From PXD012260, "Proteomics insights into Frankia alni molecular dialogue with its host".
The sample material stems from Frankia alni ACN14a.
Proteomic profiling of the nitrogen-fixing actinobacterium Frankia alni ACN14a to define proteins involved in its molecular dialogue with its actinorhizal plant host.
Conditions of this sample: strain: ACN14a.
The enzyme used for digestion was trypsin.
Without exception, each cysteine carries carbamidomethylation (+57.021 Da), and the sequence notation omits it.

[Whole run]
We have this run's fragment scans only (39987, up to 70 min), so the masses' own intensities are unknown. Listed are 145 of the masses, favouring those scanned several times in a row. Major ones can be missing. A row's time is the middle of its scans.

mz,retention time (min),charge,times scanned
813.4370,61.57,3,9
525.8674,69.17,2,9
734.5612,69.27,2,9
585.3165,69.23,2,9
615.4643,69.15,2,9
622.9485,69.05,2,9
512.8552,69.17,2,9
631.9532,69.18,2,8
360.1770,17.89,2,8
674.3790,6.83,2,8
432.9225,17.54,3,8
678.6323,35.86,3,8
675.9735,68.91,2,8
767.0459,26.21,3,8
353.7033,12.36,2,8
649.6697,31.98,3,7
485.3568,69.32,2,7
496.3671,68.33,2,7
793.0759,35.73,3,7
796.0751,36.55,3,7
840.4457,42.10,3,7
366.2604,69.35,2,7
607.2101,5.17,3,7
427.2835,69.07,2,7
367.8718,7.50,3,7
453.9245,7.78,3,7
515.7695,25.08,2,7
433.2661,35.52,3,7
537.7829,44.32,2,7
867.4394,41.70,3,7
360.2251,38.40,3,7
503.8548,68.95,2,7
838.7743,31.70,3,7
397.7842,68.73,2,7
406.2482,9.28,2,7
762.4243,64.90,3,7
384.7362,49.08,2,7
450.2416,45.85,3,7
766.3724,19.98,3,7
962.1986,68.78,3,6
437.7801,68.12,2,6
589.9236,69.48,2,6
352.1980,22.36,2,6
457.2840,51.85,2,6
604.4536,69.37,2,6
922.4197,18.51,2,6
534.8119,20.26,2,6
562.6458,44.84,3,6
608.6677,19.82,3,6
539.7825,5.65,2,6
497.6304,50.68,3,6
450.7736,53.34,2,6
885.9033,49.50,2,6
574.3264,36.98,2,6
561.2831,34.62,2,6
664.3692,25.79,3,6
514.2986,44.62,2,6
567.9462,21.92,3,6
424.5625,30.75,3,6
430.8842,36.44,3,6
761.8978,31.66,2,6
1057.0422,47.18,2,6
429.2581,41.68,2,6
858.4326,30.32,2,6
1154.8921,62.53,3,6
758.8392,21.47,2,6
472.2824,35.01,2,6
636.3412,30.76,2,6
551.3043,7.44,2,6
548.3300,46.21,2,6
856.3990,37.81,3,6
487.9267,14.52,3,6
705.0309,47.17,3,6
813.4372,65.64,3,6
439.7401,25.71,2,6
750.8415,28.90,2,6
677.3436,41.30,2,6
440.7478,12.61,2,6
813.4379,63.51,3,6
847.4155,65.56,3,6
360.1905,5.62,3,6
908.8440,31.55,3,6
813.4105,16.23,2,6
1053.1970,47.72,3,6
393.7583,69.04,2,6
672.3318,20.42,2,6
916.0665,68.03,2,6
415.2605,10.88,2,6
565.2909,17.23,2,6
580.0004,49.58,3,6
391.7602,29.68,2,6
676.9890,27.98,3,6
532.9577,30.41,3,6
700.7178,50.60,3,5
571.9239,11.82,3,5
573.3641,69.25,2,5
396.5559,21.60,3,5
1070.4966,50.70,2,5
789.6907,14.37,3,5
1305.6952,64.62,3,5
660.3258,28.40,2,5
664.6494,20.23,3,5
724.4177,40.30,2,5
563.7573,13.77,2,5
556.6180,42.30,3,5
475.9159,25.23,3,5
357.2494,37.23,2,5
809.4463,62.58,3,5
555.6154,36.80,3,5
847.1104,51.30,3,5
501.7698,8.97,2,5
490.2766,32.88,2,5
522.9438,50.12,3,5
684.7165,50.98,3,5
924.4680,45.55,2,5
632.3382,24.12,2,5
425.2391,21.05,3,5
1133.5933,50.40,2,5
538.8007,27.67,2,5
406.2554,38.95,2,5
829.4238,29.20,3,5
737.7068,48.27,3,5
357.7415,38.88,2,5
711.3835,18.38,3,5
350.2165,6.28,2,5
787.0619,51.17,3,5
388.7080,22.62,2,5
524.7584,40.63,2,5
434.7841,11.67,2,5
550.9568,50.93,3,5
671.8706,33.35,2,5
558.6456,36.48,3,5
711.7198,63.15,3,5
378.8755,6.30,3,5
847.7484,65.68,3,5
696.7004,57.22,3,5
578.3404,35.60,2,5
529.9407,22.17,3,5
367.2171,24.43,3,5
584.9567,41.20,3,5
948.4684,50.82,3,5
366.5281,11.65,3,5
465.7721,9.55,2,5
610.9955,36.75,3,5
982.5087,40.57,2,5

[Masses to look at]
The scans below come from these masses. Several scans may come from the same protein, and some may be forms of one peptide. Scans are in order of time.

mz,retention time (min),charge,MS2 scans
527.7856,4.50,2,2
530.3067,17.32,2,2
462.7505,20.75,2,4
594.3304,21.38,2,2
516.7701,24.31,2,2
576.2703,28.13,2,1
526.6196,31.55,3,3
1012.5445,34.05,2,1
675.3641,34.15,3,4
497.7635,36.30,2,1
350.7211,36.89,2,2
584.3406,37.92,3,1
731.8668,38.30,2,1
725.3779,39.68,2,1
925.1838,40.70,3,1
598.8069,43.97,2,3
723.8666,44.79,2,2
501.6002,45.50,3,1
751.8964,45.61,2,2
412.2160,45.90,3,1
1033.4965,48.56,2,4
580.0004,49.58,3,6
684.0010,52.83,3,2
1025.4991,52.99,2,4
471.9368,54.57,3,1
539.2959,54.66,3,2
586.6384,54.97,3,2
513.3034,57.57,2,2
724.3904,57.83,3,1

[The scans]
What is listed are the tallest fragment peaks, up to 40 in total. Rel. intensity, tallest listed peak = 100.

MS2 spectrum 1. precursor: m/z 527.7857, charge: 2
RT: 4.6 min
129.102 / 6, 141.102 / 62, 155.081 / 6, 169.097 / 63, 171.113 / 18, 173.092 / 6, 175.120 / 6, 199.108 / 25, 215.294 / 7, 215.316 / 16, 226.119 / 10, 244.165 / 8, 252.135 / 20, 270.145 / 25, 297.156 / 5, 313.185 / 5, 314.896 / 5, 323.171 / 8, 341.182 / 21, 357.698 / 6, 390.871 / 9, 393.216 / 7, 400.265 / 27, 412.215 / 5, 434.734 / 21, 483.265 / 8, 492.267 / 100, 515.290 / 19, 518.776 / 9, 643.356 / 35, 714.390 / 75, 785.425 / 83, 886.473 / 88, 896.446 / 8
Fragment ions: 244.165 is y2, 400.265 is y3, 515.290 is y4, 643.356 is y5, 714.390 is y6, 357.698 is y6++, 785.425 is y7, 393.216 is y7++, 886.473 is y8, 492.267 is y9++, 169.097 is b2, 270.145 is b3, 341.182 is b4, 412.215 is b5, 129.102 is y1-H2O, 434.734 is y8-H2O++, 483.265 is y9-H2O++, 252.135 is b3-H2O, 323.171 is b4-H2O, 141.102 is a2, 313.185 is a4, 518.776 is parent-H2O++, 155.081 is int TA-H2O, 171.113 is int PT-CO, 173.092 is int TA, 199.108 is int PT
Proposed peptide: APTAAQDRPK [99%]

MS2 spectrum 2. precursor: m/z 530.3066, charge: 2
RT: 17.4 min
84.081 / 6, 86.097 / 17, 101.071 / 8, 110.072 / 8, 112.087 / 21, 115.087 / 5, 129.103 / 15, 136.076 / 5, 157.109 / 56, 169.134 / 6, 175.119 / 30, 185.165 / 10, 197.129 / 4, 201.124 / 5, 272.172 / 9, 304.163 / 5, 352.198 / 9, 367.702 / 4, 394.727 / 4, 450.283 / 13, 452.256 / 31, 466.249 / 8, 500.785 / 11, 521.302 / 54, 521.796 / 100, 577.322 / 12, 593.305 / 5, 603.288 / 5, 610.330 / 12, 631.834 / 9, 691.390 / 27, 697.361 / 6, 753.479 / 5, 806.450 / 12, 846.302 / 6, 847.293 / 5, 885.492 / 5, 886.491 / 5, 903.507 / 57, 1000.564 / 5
Fragment ions: none
Proposed peptide: no peptide assigned

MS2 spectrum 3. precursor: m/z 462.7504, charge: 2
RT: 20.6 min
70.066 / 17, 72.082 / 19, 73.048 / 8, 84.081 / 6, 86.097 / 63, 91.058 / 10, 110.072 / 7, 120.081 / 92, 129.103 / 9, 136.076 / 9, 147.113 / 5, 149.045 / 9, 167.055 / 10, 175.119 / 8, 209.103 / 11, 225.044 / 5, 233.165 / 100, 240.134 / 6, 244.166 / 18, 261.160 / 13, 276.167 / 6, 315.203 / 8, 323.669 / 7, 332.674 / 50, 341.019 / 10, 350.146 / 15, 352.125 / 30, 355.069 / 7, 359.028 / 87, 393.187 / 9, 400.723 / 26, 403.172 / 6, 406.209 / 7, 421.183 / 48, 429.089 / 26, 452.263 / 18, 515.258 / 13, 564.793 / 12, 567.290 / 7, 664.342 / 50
Fragment ions: 147.113 is y1, 244.166 is y2, 315.203 is y3, 452.263 is y4, 567.290 is y5, 664.342 is y6, 332.674 is y6++, 406.209 is y7++, 261.160 is b2, 129.103 is y1-H2O, 323.669 is y6-H2O++, 233.165 is a2, 209.103 is int HA, 350.146 is int PDH, 421.183 is int PDHA, 70.066 is imm. P, 84.081 is imm. K-NH3, 86.097 is imm. L/I, 110.072 is imm. H, 120.081 is imm. F
Proposed peptide: LFPDHAPK [99%]

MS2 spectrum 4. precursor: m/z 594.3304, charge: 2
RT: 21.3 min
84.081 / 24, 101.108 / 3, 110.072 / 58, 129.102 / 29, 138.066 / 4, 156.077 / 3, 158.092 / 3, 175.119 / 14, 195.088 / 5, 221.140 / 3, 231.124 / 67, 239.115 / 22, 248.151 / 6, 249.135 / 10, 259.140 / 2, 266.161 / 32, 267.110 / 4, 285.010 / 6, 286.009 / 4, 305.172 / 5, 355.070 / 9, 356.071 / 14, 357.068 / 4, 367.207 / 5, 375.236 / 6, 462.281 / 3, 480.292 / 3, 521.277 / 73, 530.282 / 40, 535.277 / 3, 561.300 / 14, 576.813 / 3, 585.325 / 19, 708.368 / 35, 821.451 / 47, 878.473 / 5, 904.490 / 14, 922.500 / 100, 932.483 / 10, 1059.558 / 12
Fragment ions: 175.119 is y1, 375.236 is y3, 561.300 is y5, 708.368 is y6, 821.451 is y7, 922.500 is y8, 1059.558 is y9, 530.282 is y9++, 266.161 is b2, 367.207 is b3, 480.292 is b4, 158.092 is y1-NH3, 259.140 is y2-NH3, 904.490 is y8-H2O, 521.277 is y9-H2O++, 248.151 is b2-H2O, 249.135 is b2-NH3, 462.281 is b4-H2O, 101.108 is a1, 585.325 is parent-H2O++, 239.115 is int HT, 84.081 is imm. K-NH3, 110.072 is imm. H
Proposed peptide: KHTIFGEVTR [99%]

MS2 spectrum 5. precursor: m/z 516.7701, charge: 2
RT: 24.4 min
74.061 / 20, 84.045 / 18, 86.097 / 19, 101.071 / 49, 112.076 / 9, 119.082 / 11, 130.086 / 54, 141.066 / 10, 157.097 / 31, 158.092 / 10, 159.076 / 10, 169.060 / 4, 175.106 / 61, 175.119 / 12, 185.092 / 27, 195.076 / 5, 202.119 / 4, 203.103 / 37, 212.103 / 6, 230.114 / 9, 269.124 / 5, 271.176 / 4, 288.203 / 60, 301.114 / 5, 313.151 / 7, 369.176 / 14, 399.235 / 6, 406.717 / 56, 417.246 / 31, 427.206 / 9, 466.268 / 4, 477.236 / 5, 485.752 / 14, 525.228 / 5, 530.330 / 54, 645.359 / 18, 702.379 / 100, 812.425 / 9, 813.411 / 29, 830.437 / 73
Fragment ions: 175.119 is y1, 288.203 is y2, 417.246 is y3, 530.330 is y4, 645.359 is y5, 702.379 is y6, 830.437 is y7, 203.103 is b2, 158.092 is y1-NH3, 271.176 is y2-NH3, 399.235 is y3-H2O, 812.425 is y7-H2O, 813.411 is y7-NH3, 406.717 is y7-H2O++, 185.092 is b2-H2O, 313.151 is b3-H2O, 74.061 is a1, 175.106 is a2, 202.119 is int TQ-CO, 212.103 is int TQ-H2O, 230.114 is int TQ, 301.114 is int QGD, 84.045 is imm. E-H2O, 86.097 is imm. L/I, 101.071 is imm. Q
Proposed peptide: TTQGDIEIR [99%]

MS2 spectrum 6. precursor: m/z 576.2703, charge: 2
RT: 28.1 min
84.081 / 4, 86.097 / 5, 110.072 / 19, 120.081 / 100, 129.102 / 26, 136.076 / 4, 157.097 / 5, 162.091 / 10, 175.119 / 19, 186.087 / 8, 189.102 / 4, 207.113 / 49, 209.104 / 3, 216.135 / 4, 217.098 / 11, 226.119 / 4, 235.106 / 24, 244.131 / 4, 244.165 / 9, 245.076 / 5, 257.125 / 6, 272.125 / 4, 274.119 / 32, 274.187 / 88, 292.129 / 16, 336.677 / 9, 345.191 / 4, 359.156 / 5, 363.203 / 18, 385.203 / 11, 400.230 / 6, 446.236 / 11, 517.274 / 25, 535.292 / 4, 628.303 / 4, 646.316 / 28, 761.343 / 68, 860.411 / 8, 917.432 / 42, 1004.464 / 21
Fragment ions: 175.119 is y1, 274.187 is y2, 446.236 is y4, 517.274 is y5, 646.316 is y6, 761.343 is y7, 860.411 is y8, 917.432 is y9, 1004.464 is y10, 235.106 is b2, 292.129 is b3, 628.303 is y6-H2O, 217.098 is b2-H2O, 274.119 is b3-H2O, 207.113 is a2, 129.102 is int GV-CO, 157.097 is int GV, 226.119 is int SGV-H2O, 244.131 is int SGV, 245.076 is int DE, 272.125 is int GVD, 359.156 is int SGVD, 120.081 is imm. F
Proposed peptide: FSGVDEAGDVR [99%]

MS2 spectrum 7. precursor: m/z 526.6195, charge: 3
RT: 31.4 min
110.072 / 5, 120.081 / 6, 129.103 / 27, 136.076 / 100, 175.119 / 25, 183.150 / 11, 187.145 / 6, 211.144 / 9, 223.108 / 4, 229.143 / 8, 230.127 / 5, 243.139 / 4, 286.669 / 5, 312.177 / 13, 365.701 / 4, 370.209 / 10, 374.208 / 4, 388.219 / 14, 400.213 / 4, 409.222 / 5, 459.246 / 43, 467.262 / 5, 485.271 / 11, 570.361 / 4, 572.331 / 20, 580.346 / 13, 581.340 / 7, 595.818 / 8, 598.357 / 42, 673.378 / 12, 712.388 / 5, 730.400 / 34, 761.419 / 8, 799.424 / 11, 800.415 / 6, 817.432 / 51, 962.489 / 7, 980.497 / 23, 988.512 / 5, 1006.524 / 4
Fragment ions: 175.119 is y1, 312.177 is y2, 459.246 is y3, 230.127 is y3++, 572.331 is y4, 286.669 is y4++, 673.378 is y5, 730.400 is y6, 365.701 is y6++, 817.432 is y7, 409.222 is y7++, 980.497 is y8, 595.818 is y10++, 388.219 is b4, 485.271 is b5, 243.139 is b5++, 598.357 is b6, 761.419 is b7, 1006.524 is b10, 712.388 is y6-H2O, 799.424 is y7-H2O, 400.213 is y7-H2O++, 962.489 is y8-H2O, 370.209 is b4-H2O, 467.262 is b5-H2O, 580.346 is b6-H2O, 988.512 is b10-H2O, 570.361 is a6, 183.150 is int PL-CO, 211.144 is int PL, 374.208 is int PLY, 110.072 is imm. H, 120.081 is imm. F, 136.076 is imm. Y
Proposed peptide: KTGTPLYSGTIFHR [99%]

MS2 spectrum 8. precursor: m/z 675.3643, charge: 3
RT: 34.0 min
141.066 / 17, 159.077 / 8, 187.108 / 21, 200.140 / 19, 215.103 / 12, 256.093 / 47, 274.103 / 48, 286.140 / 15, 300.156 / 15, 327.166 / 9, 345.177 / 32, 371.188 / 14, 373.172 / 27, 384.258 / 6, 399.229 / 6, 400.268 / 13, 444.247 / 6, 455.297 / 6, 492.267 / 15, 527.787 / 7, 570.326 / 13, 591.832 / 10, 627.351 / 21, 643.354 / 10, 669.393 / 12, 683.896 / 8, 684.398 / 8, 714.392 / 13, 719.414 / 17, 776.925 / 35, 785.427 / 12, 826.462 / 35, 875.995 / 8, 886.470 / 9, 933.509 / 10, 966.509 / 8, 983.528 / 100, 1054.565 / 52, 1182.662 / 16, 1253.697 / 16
Against scan 1, this peptide measures about 969.51 Da heavier. Shared peaks include that scan's y3, y5, y6, y7, y8 and y9++.
Fragment ions: 400.268 is y3, 643.354 is y5, 714.392 is y6, 785.427 is y7, 886.470 is y8, 983.528 is y9, 492.267 is y9++, 1054.565 is y10, 527.787 is y10++, 1182.662 is y11, 591.832 is y11++, 1253.697 is y12, 627.351 is y12++, 683.896 is y13++, 719.414 is y14++, 776.925 is y15++, 826.462 is y16++, 875.995 is y17++, 933.509 is y18++, 159.077 is b2, 274.103 is b3, 373.172 is b4, 966.509 is y9-NH3, 141.066 is b2-H2O, 256.093 is b3-H2O, 345.177 is a4, 187.108 is int DV-CO, 200.140 is int AK, 215.103 is int DV, 286.140 is int VDA, 300.156 is int DAI, 384.258 is int AIAK, 684.398 is y13++ iso1
Proposed peptide: GTDVVDAIAKAPTAAQDRPK [99%]

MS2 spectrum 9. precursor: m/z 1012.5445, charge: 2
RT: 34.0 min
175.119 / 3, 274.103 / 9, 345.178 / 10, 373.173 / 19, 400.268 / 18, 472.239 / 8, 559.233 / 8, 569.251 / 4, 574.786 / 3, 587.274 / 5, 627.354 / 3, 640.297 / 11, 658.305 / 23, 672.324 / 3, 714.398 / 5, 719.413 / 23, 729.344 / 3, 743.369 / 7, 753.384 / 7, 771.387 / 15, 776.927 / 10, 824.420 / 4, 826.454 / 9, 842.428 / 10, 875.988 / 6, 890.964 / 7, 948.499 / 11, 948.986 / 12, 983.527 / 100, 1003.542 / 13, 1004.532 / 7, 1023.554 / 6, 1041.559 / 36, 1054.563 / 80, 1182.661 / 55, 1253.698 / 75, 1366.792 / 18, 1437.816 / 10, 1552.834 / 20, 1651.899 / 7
The same neutral mass as scan 8, at another charge and at about the same time. The peaks in common include that scan's y10, y11, y12, y12++, y14++, y15++, y16++ and y17++.
Fragment ions: 400.268 is y3, 714.398 is y6, 983.527 is y9, 1054.563 is y10, 1182.661 is y11, 1253.698 is y12, 627.354 is y12++, 1366.792 is y13, 1437.816 is y14, 719.413 is y14++, 1552.834 is y15, 776.927 is y15++, 1651.899 is y16, 826.454 is y16++, 875.988 is y17++, 274.103 is b3, 373.173 is b4, 472.239 is b5, 587.274 is b6, 658.305 is b7, 771.387 is b8, 842.428 is b9, 1041.559 is b11, 890.964 is b18++, 569.251 is b6-H2O, 640.297 is b7-H2O, 753.384 is b8-H2O, 824.420 is b9-H2O, 1023.554 is b11-H2O, 345.178 is a4, 1003.542 is parent-H2O++
Proposed peptide: GTDVVDAIAKAPTAAQDRPK [99%]

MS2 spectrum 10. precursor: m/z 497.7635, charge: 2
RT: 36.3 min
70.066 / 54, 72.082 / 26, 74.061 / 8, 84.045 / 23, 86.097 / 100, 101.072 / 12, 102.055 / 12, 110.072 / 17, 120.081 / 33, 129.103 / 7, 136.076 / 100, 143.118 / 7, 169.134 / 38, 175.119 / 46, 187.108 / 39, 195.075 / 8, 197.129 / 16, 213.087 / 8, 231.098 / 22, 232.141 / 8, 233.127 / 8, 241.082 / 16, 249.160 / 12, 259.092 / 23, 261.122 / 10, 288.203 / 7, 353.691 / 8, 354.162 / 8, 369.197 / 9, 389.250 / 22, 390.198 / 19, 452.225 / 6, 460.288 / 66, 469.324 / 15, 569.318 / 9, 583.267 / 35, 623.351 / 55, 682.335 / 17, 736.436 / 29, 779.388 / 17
Fragment ions: 175.119 is y1, 288.203 is y2, 389.250 is y3, 460.288 is y4, 623.351 is y5, 736.436 is y6, 259.092 is b2, 241.082 is b2-H2O, 354.162 is b3-H2O, 102.055 is a1, 231.098 is a2, 74.061 is imm. T, 84.045 is imm. E-H2O, 86.097 is imm. L/I, 136.076 is imm. Y
Proposed peptide: EELYATLR [99%]

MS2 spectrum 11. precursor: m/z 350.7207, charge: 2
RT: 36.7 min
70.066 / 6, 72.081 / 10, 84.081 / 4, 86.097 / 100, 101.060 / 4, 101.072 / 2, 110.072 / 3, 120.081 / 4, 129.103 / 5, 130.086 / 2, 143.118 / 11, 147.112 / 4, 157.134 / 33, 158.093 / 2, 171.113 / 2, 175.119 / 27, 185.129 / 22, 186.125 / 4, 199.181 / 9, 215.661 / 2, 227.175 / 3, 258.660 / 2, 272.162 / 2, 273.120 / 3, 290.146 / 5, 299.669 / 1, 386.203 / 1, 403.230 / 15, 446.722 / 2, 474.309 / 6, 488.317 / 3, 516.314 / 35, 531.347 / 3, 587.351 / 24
Fragment ions: none
Proposed peptide: unassigned

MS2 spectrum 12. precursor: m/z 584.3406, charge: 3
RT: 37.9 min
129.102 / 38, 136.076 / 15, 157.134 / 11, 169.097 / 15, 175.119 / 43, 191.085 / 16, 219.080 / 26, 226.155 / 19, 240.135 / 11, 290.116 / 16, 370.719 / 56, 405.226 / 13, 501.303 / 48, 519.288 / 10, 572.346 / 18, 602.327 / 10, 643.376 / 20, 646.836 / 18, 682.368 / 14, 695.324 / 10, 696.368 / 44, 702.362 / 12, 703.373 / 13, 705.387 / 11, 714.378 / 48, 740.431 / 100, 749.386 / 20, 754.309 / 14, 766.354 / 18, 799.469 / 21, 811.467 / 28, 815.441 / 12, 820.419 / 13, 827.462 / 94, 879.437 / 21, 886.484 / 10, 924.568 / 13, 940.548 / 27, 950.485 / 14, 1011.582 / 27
Fragment ions: 501.303 is y4, 572.346 is y5, 643.376 is y6, 740.431 is y7, 370.719 is y7++, 811.467 is y8, 714.378 is b6, 827.462 is b7, 940.548 is b8, 1011.582 is b9, 129.102 is y1-H2O, 696.368 is b6-H2O, 405.226 is b7-H2O++, 799.469 is a7, 169.097 is int AP, 226.155 is int PK, 240.135 is int APA
Proposed peptide: REEVLSILAPAAPKEK [90%]

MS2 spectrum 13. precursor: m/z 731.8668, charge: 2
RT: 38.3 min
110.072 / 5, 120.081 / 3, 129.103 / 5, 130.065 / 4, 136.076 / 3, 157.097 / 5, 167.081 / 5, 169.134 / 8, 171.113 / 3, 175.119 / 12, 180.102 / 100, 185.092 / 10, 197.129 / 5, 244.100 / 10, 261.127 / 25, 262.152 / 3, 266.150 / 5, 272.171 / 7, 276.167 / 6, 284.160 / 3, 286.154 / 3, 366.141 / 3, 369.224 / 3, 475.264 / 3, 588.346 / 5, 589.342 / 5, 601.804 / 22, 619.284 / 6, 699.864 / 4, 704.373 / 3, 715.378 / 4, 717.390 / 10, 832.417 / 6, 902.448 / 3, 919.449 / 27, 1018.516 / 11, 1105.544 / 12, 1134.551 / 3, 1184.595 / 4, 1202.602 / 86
Fragment ions: 175.119 is y1, 262.152 is y2, 475.264 is y4, 588.346 is y5, 717.390 is y6, 832.417 is y7, 919.449 is y8, 1018.516 is y9, 1105.544 is y10, 1202.602 is y11, 601.804 is y11++, 261.127 is b2, 1184.595 is y11-H2O, 197.129 is b2-CH4SO, 699.864 is parent-CH4SO++, 157.097 is int PS-CO, 167.081 is int PS-H2O, 185.092 is int PS, 266.150 is int PSV-H2O, 284.160 is int PSV
Proposed peptide: LM(ox)PSVSDELNVSR [99%]

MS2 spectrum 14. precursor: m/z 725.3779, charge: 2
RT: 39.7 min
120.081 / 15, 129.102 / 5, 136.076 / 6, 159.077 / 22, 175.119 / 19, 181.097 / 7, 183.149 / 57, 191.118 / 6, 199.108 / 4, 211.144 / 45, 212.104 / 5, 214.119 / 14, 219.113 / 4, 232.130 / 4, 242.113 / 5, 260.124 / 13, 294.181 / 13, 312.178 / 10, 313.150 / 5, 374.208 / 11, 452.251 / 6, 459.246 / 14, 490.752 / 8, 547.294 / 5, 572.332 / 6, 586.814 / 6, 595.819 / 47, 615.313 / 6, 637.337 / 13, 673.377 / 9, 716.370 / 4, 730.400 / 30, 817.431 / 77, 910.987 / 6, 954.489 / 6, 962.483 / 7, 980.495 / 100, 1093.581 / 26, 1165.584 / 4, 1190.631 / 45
Relative to scan 7, this peptide measures about 128.10 Da lighter. Shared peaks include that scan's y2, y3, y4, y5, y6, y7, y8 and y10++. Moved by the same mass: scan 7's b4 to 260.124 (b3 here).
Fragment ions: 175.119 is y1, 312.178 is y2, 459.246 is y3, 572.332 is y4, 673.377 is y5, 730.400 is y6, 817.431 is y7, 980.495 is y8, 490.752 is y8++, 1093.581 is y9, 547.294 is y9++, 1190.631 is y10, 595.819 is y10++, 159.077 is b2, 260.124 is b3, 962.483 is y8-H2O, 586.814 is y10-H2O++, 637.337 is y11-H2O++, 242.113 is b3-H2O, 452.251 is b5-H2O, 615.313 is b6-H2O, 232.130 is a3, 716.370 is parent-H2O++, 181.097 is int TP-H2O, 183.149 is int PL-CO, 199.108 is int TP, 211.144 is int PL, 374.208 is int PLY, 120.081 is imm. F, 136.076 is imm. Y
Proposed peptide: TGTPLYSGTIFHR [99%]

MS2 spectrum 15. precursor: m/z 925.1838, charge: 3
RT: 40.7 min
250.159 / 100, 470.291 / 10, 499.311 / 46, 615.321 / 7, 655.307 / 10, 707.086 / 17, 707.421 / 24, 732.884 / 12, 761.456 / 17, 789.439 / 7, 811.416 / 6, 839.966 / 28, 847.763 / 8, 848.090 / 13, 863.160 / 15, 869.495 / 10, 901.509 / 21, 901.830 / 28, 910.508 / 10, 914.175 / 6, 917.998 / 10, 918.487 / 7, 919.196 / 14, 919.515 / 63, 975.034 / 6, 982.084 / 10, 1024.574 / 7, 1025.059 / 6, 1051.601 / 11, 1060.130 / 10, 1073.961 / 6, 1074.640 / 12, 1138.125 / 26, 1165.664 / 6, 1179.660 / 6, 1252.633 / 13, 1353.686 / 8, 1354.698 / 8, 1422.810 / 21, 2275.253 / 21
Fragment ions: 499.311 is y4, 250.159 is y4++, 470.291 is y8++, 761.456 is y13++, 869.495 is y15++, 982.084 is y17++, 1060.130 is y18++, 901.509 is y24+++, 655.307 is b7, 811.416 is b8, 1252.633 is b12, 732.884 is b14++, 789.439 is b15++, 917.998 is b17++, 2275.253 is b21, 1138.125 is b21++, 1051.601 is y9-NH3, 1179.660 is y10-NH3, 919.196 is parent-H2O+++, 919.515 is parent-NH3+++
Proposed peptide: APTAAQDRPKTDIVIQEIVIDRRPA [90%]

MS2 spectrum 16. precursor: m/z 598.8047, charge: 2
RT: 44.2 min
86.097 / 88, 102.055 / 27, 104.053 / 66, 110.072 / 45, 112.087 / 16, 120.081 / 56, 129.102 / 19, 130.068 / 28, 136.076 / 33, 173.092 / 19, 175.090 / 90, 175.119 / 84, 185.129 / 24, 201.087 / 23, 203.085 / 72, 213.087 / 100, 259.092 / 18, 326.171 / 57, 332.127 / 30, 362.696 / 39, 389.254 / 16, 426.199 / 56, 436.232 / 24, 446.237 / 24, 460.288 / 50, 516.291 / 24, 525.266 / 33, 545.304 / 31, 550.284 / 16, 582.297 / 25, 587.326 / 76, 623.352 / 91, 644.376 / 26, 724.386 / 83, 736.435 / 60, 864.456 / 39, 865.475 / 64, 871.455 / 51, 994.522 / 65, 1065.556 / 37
Relative to scan 10, this peptide measures about 202.08 Da heavier. Shared peaks include scan 10's y1, y3, y4, y5 and y6.
Fragment ions: 175.119 is y1, 389.254 is y3, 460.288 is y4, 623.352 is y5, 736.435 is y6, 865.475 is y7, 994.522 is y8, 1065.556 is y9, 203.085 is b2, 332.127 is b3, 175.090 is a2, 173.092 is int AT, 201.087 is int AE, 259.092 is int EE, 86.097 is imm. L/I, 102.055 is imm. E, 104.053 is imm. M, 112.087 is imm. R-NH3, 136.076 is imm. Y
Proposed peptide: MAEELYATLR [99%]
Looks chimeric with: AGGFGYVVGVDR (2+), giving 446.237 is y4, 545.304 is y5, 644.376 is y6, 864.456 is y8

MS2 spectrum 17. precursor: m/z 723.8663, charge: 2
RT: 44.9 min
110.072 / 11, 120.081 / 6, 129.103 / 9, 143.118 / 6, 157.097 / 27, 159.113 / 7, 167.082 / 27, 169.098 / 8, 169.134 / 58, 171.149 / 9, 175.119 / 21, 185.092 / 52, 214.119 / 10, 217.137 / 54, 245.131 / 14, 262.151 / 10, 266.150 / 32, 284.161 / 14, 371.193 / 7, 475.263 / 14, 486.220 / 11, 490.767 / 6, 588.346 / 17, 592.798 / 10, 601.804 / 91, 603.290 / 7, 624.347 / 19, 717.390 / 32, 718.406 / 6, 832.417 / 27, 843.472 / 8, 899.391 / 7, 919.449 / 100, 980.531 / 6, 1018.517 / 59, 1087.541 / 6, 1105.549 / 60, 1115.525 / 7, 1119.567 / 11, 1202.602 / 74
Relative to scan 13, this peptide measures about 16.00 Da lighter. Recurring here: that scan's y5, y6, y7, y8, y9, y10, y11 and y11++. Moved by the same mass: scan 13's b2 to 245.131.
Fragment ions: 175.119 is y1, 262.151 is y2, 475.263 is y4, 588.346 is y5, 717.390 is y6, 832.417 is y7, 919.449 is y8, 1018.517 is y9, 1105.549 is y10, 1202.602 is y11, 601.804 is y11++, 245.131 is b2, 1087.541 is y10-H2O, 592.798 is y11-H2O++, 217.137 is a2, 157.097 is int PS-CO, 167.082 is int PS-H2O, 185.092 is int PS, 214.119 is int NV, 266.150 is int PSV-H2O, 284.161 is int PSV, 371.193 is int PSVS, 486.220 is int PSVSD
Proposed peptide: LMPSVSDELNVSR [99%]

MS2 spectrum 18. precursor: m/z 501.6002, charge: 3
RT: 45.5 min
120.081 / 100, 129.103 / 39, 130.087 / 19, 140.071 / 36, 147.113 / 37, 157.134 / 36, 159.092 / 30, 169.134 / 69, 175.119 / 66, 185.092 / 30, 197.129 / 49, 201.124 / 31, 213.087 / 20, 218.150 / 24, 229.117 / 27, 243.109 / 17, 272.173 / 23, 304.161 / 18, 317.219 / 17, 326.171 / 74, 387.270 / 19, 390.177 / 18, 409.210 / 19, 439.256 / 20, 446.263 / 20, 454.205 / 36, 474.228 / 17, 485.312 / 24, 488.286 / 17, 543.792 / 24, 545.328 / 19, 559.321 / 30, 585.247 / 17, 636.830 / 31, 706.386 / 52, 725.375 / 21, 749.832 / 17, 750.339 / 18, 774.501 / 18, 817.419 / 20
Fragment ions: 147.113 is y1, 218.150 is y2, 317.219 is y3, 559.321 is y5, 706.386 is y6, 129.103 is y1-H2O, 130.087 is y1-NH3, 201.124 is y2-NH3, 817.419 is y7-NH3, 213.087 is b2-H2O, 409.210 is b4-H2O, 326.171 is int PVE, 390.177 is int QFN, 439.256 is int PVEL, 120.081 is imm. F
Proposed peptide: ETPVELQFNQVAK [90%]

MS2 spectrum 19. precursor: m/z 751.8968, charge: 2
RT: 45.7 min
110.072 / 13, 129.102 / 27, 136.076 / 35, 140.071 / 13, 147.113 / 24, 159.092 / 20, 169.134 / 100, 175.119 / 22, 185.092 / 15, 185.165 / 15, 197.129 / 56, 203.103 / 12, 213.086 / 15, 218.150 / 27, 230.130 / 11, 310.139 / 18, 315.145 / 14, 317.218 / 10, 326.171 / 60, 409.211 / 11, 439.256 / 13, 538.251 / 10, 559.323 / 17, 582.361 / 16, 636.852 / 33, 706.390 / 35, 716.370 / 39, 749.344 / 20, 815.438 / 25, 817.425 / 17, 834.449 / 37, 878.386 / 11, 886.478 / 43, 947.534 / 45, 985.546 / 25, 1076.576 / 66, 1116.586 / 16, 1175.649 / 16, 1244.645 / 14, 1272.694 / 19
The same neutral mass as scan 18, at another charge and at about the same time. The peaks in common include that scan's y1, y2, y3, y5 and y6.
Fragment ions: 147.113 is y1, 218.150 is y2, 317.218 is y3, 559.323 is y5, 706.390 is y6, 834.449 is y7, 947.534 is y8, 1076.576 is y9, 1175.649 is y10, 1272.694 is y11, 636.852 is y11++, 129.102 is y1-H2O, 817.425 is y7-NH3, 213.086 is b2-H2O, 310.139 is b3-H2O, 409.211 is b4-H2O, 538.251 is b5-H2O, 203.103 is a2, 326.171 is int PVE, 439.256 is int PVEL
Proposed peptide: ETPVELQFNQVAK [99%]

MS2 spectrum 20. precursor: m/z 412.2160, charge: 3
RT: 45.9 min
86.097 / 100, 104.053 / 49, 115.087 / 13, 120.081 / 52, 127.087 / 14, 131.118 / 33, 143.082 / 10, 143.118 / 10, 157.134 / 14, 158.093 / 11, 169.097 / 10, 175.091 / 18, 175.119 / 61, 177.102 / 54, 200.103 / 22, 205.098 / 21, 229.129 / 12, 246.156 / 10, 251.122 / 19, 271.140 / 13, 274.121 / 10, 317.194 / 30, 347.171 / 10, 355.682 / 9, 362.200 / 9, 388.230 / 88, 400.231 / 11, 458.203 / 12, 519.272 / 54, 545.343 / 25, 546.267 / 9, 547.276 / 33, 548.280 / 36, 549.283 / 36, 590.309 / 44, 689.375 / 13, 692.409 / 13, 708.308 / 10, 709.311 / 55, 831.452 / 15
Fragment ions: 175.119 is y1, 246.156 is y2, 317.194 is y3, 388.230 is y4, 519.272 is y5, 590.309 is y6, 689.375 is y7, 831.452 is y9, 205.098 is b2, 546.267 is b6, 158.093 is y1-NH3, 229.129 is y2-NH3, 458.203 is b5-NH3, 177.102 is a2, 115.087 is int AA-CO, 143.082 is int AA, 200.103 is int AQ, 271.140 is int AQA, 274.121 is int AMA, 347.171 is int FAQ, 104.053 is imm. M, 120.081 is imm. F
Proposed peptide: GFAQAAVAMAAAR [99%]

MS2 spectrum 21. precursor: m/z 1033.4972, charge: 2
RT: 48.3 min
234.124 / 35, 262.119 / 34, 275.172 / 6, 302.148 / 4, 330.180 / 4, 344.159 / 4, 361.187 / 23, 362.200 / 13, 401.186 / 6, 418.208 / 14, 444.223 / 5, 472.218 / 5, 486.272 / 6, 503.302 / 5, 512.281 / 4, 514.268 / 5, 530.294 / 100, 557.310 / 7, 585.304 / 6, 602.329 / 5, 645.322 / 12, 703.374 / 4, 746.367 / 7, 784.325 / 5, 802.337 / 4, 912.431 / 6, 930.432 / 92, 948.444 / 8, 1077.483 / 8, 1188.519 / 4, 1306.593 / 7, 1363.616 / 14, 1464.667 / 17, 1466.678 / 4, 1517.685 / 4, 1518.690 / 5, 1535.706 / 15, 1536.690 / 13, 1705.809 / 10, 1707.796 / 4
Fragment ions: 275.172 is y3, 362.200 is y4, 530.294 is y6, 645.322 is y7, 746.367 is y8, 948.444 is y9, 1077.483 is y10, 1306.593 is y12, 1363.616 is y13, 1464.667 is y14, 1535.706 is y15, 1705.809 is y17, 262.119 is b2, 361.187 is b3, 418.208 is b4, 602.329 is b6, 703.374 is b7, 1536.690 is b14, 512.281 is y6-H2O, 930.432 is y9-H2O, 1188.519 is y11-NH3, 1517.685 is y15-H2O, 344.159 is b3-NH3, 401.186 is b4-NH3, 514.268 is b5-NH3, 585.304 is b6-NH3, 1518.690 is b14-H2O, 234.124 is a2
Proposed peptide: NFVGLATGTQEW(ox)TDPASGAK [90%]

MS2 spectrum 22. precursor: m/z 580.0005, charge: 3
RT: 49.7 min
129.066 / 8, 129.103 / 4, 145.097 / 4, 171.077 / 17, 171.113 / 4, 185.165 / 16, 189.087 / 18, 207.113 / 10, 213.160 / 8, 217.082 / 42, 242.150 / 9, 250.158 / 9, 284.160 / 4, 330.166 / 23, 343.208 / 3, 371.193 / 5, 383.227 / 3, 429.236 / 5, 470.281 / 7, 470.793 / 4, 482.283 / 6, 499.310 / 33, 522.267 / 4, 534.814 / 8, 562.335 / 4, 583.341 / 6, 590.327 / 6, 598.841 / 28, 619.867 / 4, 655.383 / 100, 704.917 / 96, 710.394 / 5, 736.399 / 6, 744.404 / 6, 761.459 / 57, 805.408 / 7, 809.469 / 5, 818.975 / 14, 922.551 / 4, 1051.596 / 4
Relative to scan 15, the neutral mass is about 1035.55 Da lighter. Recurring here: that scan's y4, y4++ and y13++. Moved by the same mass: scan 15's b12 to 217.082 (b2 here).
Fragment ions: 343.208 is y3, 499.310 is y4, 250.158 is y4++, 534.814 is y9++, 598.841 is y10++, 655.383 is y11++, 704.917 is y12++, 470.281 is y12+++, 761.459 is y13++, 818.975 is y14++, 217.082 is b2, 330.166 is b3, 429.236 is b4, 482.283 is y4-NH3, 710.394 is y6-NH3, 809.469 is y7-NH3, 922.551 is y8-NH3, 1051.596 is y9-NH3, 590.327 is y10-NH3++, 189.087 is a2, 185.165 is int IV-CO, 213.160 is int IV, 242.150 is int IQ, 371.193 is int IQE
Proposed peptide: TDIVIQEIVIDRRPA [99%]

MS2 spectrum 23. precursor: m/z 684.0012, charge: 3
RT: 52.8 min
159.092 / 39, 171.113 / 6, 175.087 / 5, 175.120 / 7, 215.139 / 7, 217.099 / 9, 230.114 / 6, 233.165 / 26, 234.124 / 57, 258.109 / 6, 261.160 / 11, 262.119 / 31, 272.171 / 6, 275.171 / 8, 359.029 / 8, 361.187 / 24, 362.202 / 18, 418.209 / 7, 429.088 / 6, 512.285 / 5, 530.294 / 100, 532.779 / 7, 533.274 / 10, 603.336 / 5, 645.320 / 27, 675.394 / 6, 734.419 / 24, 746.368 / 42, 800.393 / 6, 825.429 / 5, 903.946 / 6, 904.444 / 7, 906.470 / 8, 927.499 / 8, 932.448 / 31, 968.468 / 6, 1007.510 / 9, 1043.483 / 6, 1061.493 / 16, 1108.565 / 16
Relative to scan 21, this peptide measures about 16.00 Da lighter. Recurring here: scan 21's b2, b3, b4, y3, y4, y6, y7 and y8. Shifted by that mass: scan 21's y9 to 932.448, y10 to 1061.493.
Fragment ions: 275.171 is y3, 362.202 is y4, 530.294 is y6, 645.320 is y7, 746.368 is y8, 932.448 is y9, 1061.493 is y10, 968.468 is y19++, 262.119 is b2, 361.187 is b3, 418.209 is b4, 512.285 is y6-H2O, 1043.483 is y10-H2O, 234.124 is a2, 171.113 is int GL, 230.114 is int TQ, 258.109 is int QE, 159.092 is imm. W
Proposed peptide: NFVGLATGTQEWTDPASGAK [99%]

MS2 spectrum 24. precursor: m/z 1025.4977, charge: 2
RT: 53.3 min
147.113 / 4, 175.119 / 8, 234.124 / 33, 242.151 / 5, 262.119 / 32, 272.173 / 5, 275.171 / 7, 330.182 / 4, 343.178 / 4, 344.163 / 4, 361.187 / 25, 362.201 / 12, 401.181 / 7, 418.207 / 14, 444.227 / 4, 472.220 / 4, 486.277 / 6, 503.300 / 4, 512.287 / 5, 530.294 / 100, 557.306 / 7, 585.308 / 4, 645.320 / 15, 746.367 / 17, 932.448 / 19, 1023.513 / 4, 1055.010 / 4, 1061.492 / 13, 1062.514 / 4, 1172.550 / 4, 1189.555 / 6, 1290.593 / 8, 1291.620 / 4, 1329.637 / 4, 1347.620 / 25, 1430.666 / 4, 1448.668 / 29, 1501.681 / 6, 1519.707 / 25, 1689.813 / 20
The same neutral mass as scan 23, at another charge. Recurring here: that scan's b4, y3, y4, y6, y7, y8, y9 and y10.
Fragment ions: 147.113 is y1, 275.171 is y3, 362.201 is y4, 530.294 is y6, 645.320 is y7, 746.367 is y8, 932.448 is y9, 1061.492 is y10, 1189.555 is y11, 1290.593 is y12, 1347.620 is y13, 1448.668 is y14, 1519.707 is y15, 1689.813 is y17, 262.119 is b2, 361.187 is b3, 418.207 is b4, 512.287 is y6-H2O, 1430.666 is y14-H2O, 1501.681 is y15-H2O, 343.178 is b3-H2O, 344.163 is b3-NH3, 401.181 is b4-NH3, 585.308 is b6-NH3, 234.124 is a2, 242.151 is int GLA
Proposed peptide: NFVGLATGTQEWTDPASGAK [99%]

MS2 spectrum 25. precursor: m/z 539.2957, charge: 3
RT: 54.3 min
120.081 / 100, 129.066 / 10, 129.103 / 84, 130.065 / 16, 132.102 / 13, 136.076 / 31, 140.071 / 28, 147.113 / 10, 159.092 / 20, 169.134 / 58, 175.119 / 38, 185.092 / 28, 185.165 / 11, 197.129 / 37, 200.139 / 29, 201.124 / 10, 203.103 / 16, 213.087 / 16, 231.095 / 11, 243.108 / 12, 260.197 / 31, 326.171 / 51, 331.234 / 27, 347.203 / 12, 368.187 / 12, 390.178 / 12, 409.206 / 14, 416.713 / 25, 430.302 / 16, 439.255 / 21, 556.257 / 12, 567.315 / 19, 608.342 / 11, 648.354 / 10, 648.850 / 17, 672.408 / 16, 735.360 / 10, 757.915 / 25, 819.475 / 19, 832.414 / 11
Relative to scan 19, the neutral mass is about 113.09 Da heavier. Shifted by that mass: scan 19's y1 to 260.197 (y2 here), y2 to 331.234 (y3 here), y3 to 430.302 (y4 here), y5 to 672.408 (y6 here), y6 to 819.475 (y7 here).
Fragment ions: 132.102 is y1, 260.197 is y2, 331.234 is y3, 430.302 is y4, 672.408 is y6, 819.475 is y7, 231.095 is b2, 556.257 is b5, 213.087 is b2-H2O, 409.206 is b4-H2O, 203.103 is a2, 326.171 is int PVE, 390.178 is int QFN, 439.255 is int PVEL, 567.315 is int PVELQ, 120.081 is imm. F
Proposed peptide: ETPVELQFNQVAKI [99%]

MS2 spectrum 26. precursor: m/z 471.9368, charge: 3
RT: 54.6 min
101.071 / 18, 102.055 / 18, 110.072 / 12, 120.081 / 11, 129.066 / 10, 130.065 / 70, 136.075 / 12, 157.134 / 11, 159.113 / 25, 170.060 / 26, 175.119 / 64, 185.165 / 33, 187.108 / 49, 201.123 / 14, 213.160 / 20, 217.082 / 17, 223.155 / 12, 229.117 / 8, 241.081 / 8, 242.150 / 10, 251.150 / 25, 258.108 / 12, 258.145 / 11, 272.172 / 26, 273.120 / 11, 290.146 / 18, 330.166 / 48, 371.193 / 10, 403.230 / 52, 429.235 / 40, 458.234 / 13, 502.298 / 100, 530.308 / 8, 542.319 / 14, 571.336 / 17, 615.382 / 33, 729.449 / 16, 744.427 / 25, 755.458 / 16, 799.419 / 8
Compared with scan 22, this peptide measures about 324.19 Da lighter. Shared peaks include scan 22's b2, b3 and b4. Shifted by that mass: scan 22's y4 to 175.119 (y1 here).
Fragment ions: 175.119 is y1, 290.146 is y2, 403.230 is y3, 502.298 is y4, 615.382 is y5, 744.427 is y6, 217.082 is b2, 330.166 is b3, 429.235 is b4, 542.319 is b5, 799.419 is b7, 273.120 is y2-NH3, 185.165 is int IV-CO, 201.123 is int DI-CO, 213.160 is int IV, 229.117 is int DI, 242.150 is int IQ, 258.108 is int QE, 371.193 is int IQE, 101.071 is imm. Q, 102.055 is imm. E
Proposed peptide: TDIVIQEIVIDR [99%]

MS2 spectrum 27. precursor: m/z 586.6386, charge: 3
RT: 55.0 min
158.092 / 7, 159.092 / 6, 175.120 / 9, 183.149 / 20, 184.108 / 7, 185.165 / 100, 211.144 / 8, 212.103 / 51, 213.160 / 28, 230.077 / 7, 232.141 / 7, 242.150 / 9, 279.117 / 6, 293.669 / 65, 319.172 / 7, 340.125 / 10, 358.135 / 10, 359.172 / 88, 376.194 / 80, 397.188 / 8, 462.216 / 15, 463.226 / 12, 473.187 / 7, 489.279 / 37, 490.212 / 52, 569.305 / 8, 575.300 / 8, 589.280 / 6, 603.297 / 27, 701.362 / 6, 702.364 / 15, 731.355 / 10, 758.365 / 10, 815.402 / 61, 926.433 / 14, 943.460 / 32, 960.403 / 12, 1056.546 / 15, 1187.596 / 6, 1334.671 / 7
Fragment ions: 175.120 is y1, 232.141 is y2, 319.172 is y3, 376.194 is y4, 489.279 is y5, 293.669 is y6++, 701.362 is y7, 815.402 is y9, 943.460 is y10, 1056.546 is y11, 1187.596 is y12, 213.160 is b2, 702.364 is b6, 158.092 is y1-NH3, 359.172 is y4-NH3, 569.305 is y6-NH3, 926.433 is y10-NH3, 463.226 is y10-H2O++, 185.165 is a2, 183.149 is int IP-CO, 184.108 is int PN-CO, 211.144 is int IP, 212.103 is int PN, 230.077 is int GGD, 242.150 is int IQ, 279.117 is int FM, 358.135 is int QGGD, 490.212 is int PNFM, 603.297 is int PNFMI, 731.355 is int PNFMIQ
Proposed peptide: VIPNFMIQGGDPLGSGR [99%]

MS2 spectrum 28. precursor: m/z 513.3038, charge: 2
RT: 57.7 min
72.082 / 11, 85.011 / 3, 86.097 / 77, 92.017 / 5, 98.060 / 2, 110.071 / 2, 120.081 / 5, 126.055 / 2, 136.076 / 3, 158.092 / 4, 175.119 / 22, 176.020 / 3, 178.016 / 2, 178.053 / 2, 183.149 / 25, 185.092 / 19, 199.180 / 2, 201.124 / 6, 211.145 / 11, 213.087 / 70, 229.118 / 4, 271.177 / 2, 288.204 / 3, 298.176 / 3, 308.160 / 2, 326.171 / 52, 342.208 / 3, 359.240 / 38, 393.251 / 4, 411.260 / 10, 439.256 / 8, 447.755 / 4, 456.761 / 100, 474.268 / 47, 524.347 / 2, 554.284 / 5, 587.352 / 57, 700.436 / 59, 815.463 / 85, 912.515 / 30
Fragment ions: 175.119 is y1, 288.204 is y2, 359.240 is y3, 474.268 is y4, 587.352 is y5, 700.436 is y6, 815.463 is y7, 912.515 is y8, 456.761 is y8++, 211.145 is b2, 326.171 is b3, 439.256 is b4, 158.092 is y1-NH3, 271.177 is y2-NH3, 447.755 is y8-H2O++, 308.160 is b3-H2O, 183.149 is a2, 298.176 is a3, 411.260 is a4, 185.092 is int PD-CO, 201.124 is int DL-CO, 213.087 is int PD, 229.118 is int DL, 554.284 is int PDLLD, 86.097 is imm. L/I
Proposed peptide: IPDLLDALR [70%] or LPDLLDALR [30%]
Mass alone cannot separate the I and L versions.

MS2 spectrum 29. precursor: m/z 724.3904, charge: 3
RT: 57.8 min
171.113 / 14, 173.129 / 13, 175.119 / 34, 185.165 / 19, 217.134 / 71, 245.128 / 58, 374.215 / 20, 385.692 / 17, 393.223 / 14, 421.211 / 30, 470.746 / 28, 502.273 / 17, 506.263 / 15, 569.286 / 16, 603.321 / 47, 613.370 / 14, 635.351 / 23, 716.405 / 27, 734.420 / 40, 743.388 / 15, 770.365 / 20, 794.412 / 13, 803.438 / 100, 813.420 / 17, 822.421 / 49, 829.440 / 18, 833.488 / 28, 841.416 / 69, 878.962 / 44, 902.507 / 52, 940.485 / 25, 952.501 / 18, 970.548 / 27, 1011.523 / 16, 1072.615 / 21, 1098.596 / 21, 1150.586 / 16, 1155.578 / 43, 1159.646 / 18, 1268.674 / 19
Fragment ions: 175.119 is y1, 393.223 is y3, 635.351 is y5, 734.420 is y6, 833.488 is y7, 970.548 is y8, 1098.596 is y9, 743.388 is y13++, 822.421 is y15++, 878.962 is y16++, 952.501 is y17++, 171.113 is b2, 716.405 is y6-H2O, 813.420 is y15-H2O++
Proposed peptide: GIPFLGTCGGLQHVVLEFAR [90%]
Looks chimeric with: DRADQLAAVASGLVSLTQGAAR (3+), giving 374.215 is y4, 502.273 is y5, 603.321 is y6, 803.438 is y8, 841.416 is b8, 902.507 is y9, 940.485 is b9, 1011.523 is b10, 1072.615 is y11, 1155.578 is b12, 1159.646 is y12

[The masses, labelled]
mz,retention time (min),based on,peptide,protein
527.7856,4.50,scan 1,APTAAQDRPK,fkpA
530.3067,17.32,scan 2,no label,-
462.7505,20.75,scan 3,LFPDHAPK,fkpA
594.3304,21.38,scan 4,KHTIFGEVTR,fkpA
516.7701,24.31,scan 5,TTQGDIEIR,fkpA
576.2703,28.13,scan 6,FSGVDEAGDVR,CTP synthase (glutamine hydrolyzing) (Q0RAX9)
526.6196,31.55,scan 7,KTGTPLYSGTIFHR,fkpA
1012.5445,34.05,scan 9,GTDVVDAIAKAPTAAQDRPK,fkpA
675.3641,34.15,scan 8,GTDVVDAIAKAPTAAQDRPK,fkpA
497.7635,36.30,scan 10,EELYATLR,fkpA
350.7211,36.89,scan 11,no label,-
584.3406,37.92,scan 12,REEVLSILAPAAPKEK,nusG
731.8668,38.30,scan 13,LM(ox)PSVSDELNVSR,Hypothetical membrane protein (Q0RIV4)
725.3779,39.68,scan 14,TGTPLYSGTIFHR,fkpA
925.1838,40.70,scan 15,APTAAQDRPKTDIVIQEIVIDRRPA,fkpA
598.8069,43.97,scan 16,MAEELYATLR,fkpA
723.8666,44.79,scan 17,LMPSVSDELNVSR,Hypothetical membrane protein (Q0RIV4)
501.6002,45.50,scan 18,ETPVELQFNQVAK,nusG
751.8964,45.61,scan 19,ETPVELQFNQVAK,nusG
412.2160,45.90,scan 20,GFAQAAVAMAAAR,CTP synthase (glutamine hydrolyzing) (Q0RAX9)
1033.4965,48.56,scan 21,NFVGLATGTQEW(ox)TDPASGAK,fkpA
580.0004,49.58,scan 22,TDIVIQEIVIDRRPA,fkpA
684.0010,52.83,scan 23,NFVGLATGTQEWTDPASGAK,fkpA
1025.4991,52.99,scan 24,NFVGLATGTQEWTDPASGAK,fkpA
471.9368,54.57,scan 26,TDIVIQEIVIDR,fkpA
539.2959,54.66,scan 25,ETPVELQFNQVAKI,nusG
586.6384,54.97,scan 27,VIPNFMIQGGDPLGSGR,fkpA
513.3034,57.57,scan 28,IPDLLDALR (I or L uncertain),CTP synthase (glutamine hydrolyzing) (Q0RAX9)
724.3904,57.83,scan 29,GIPFLGTCGGLQHVVLEFAR,CTP synthase (glutamine hydrolyzing) (Q0RAX9)

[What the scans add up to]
- Scans 1, 3, 4, 5, 7, 8, 9, 10, 14, 15, 16, 21, 22, 23, 24, 26 and 27: 14 peptides of Peptidyl-prolyl cis-trans isomerase (fkpA, Q0RB00). These scans cover residues 1-27, 31-81 and 131-175 of its 175 residues.
- Scans 6, 20, 28 and 29: 4 peptides of CTP synthase (glutamine hydrolyzing) (FRAAL6788, Q0RAX9). These scans cover residues 17-25, 79-98, 176-186 and 218-230 of its 239 residues.
- Scans 12, 18, 19 and 25: 3 peptides of Transcription termination/antitermination protein NusG (nusG, Q0RRT7). These scans cover residues 213-228 and 278-291 of its 291 residues.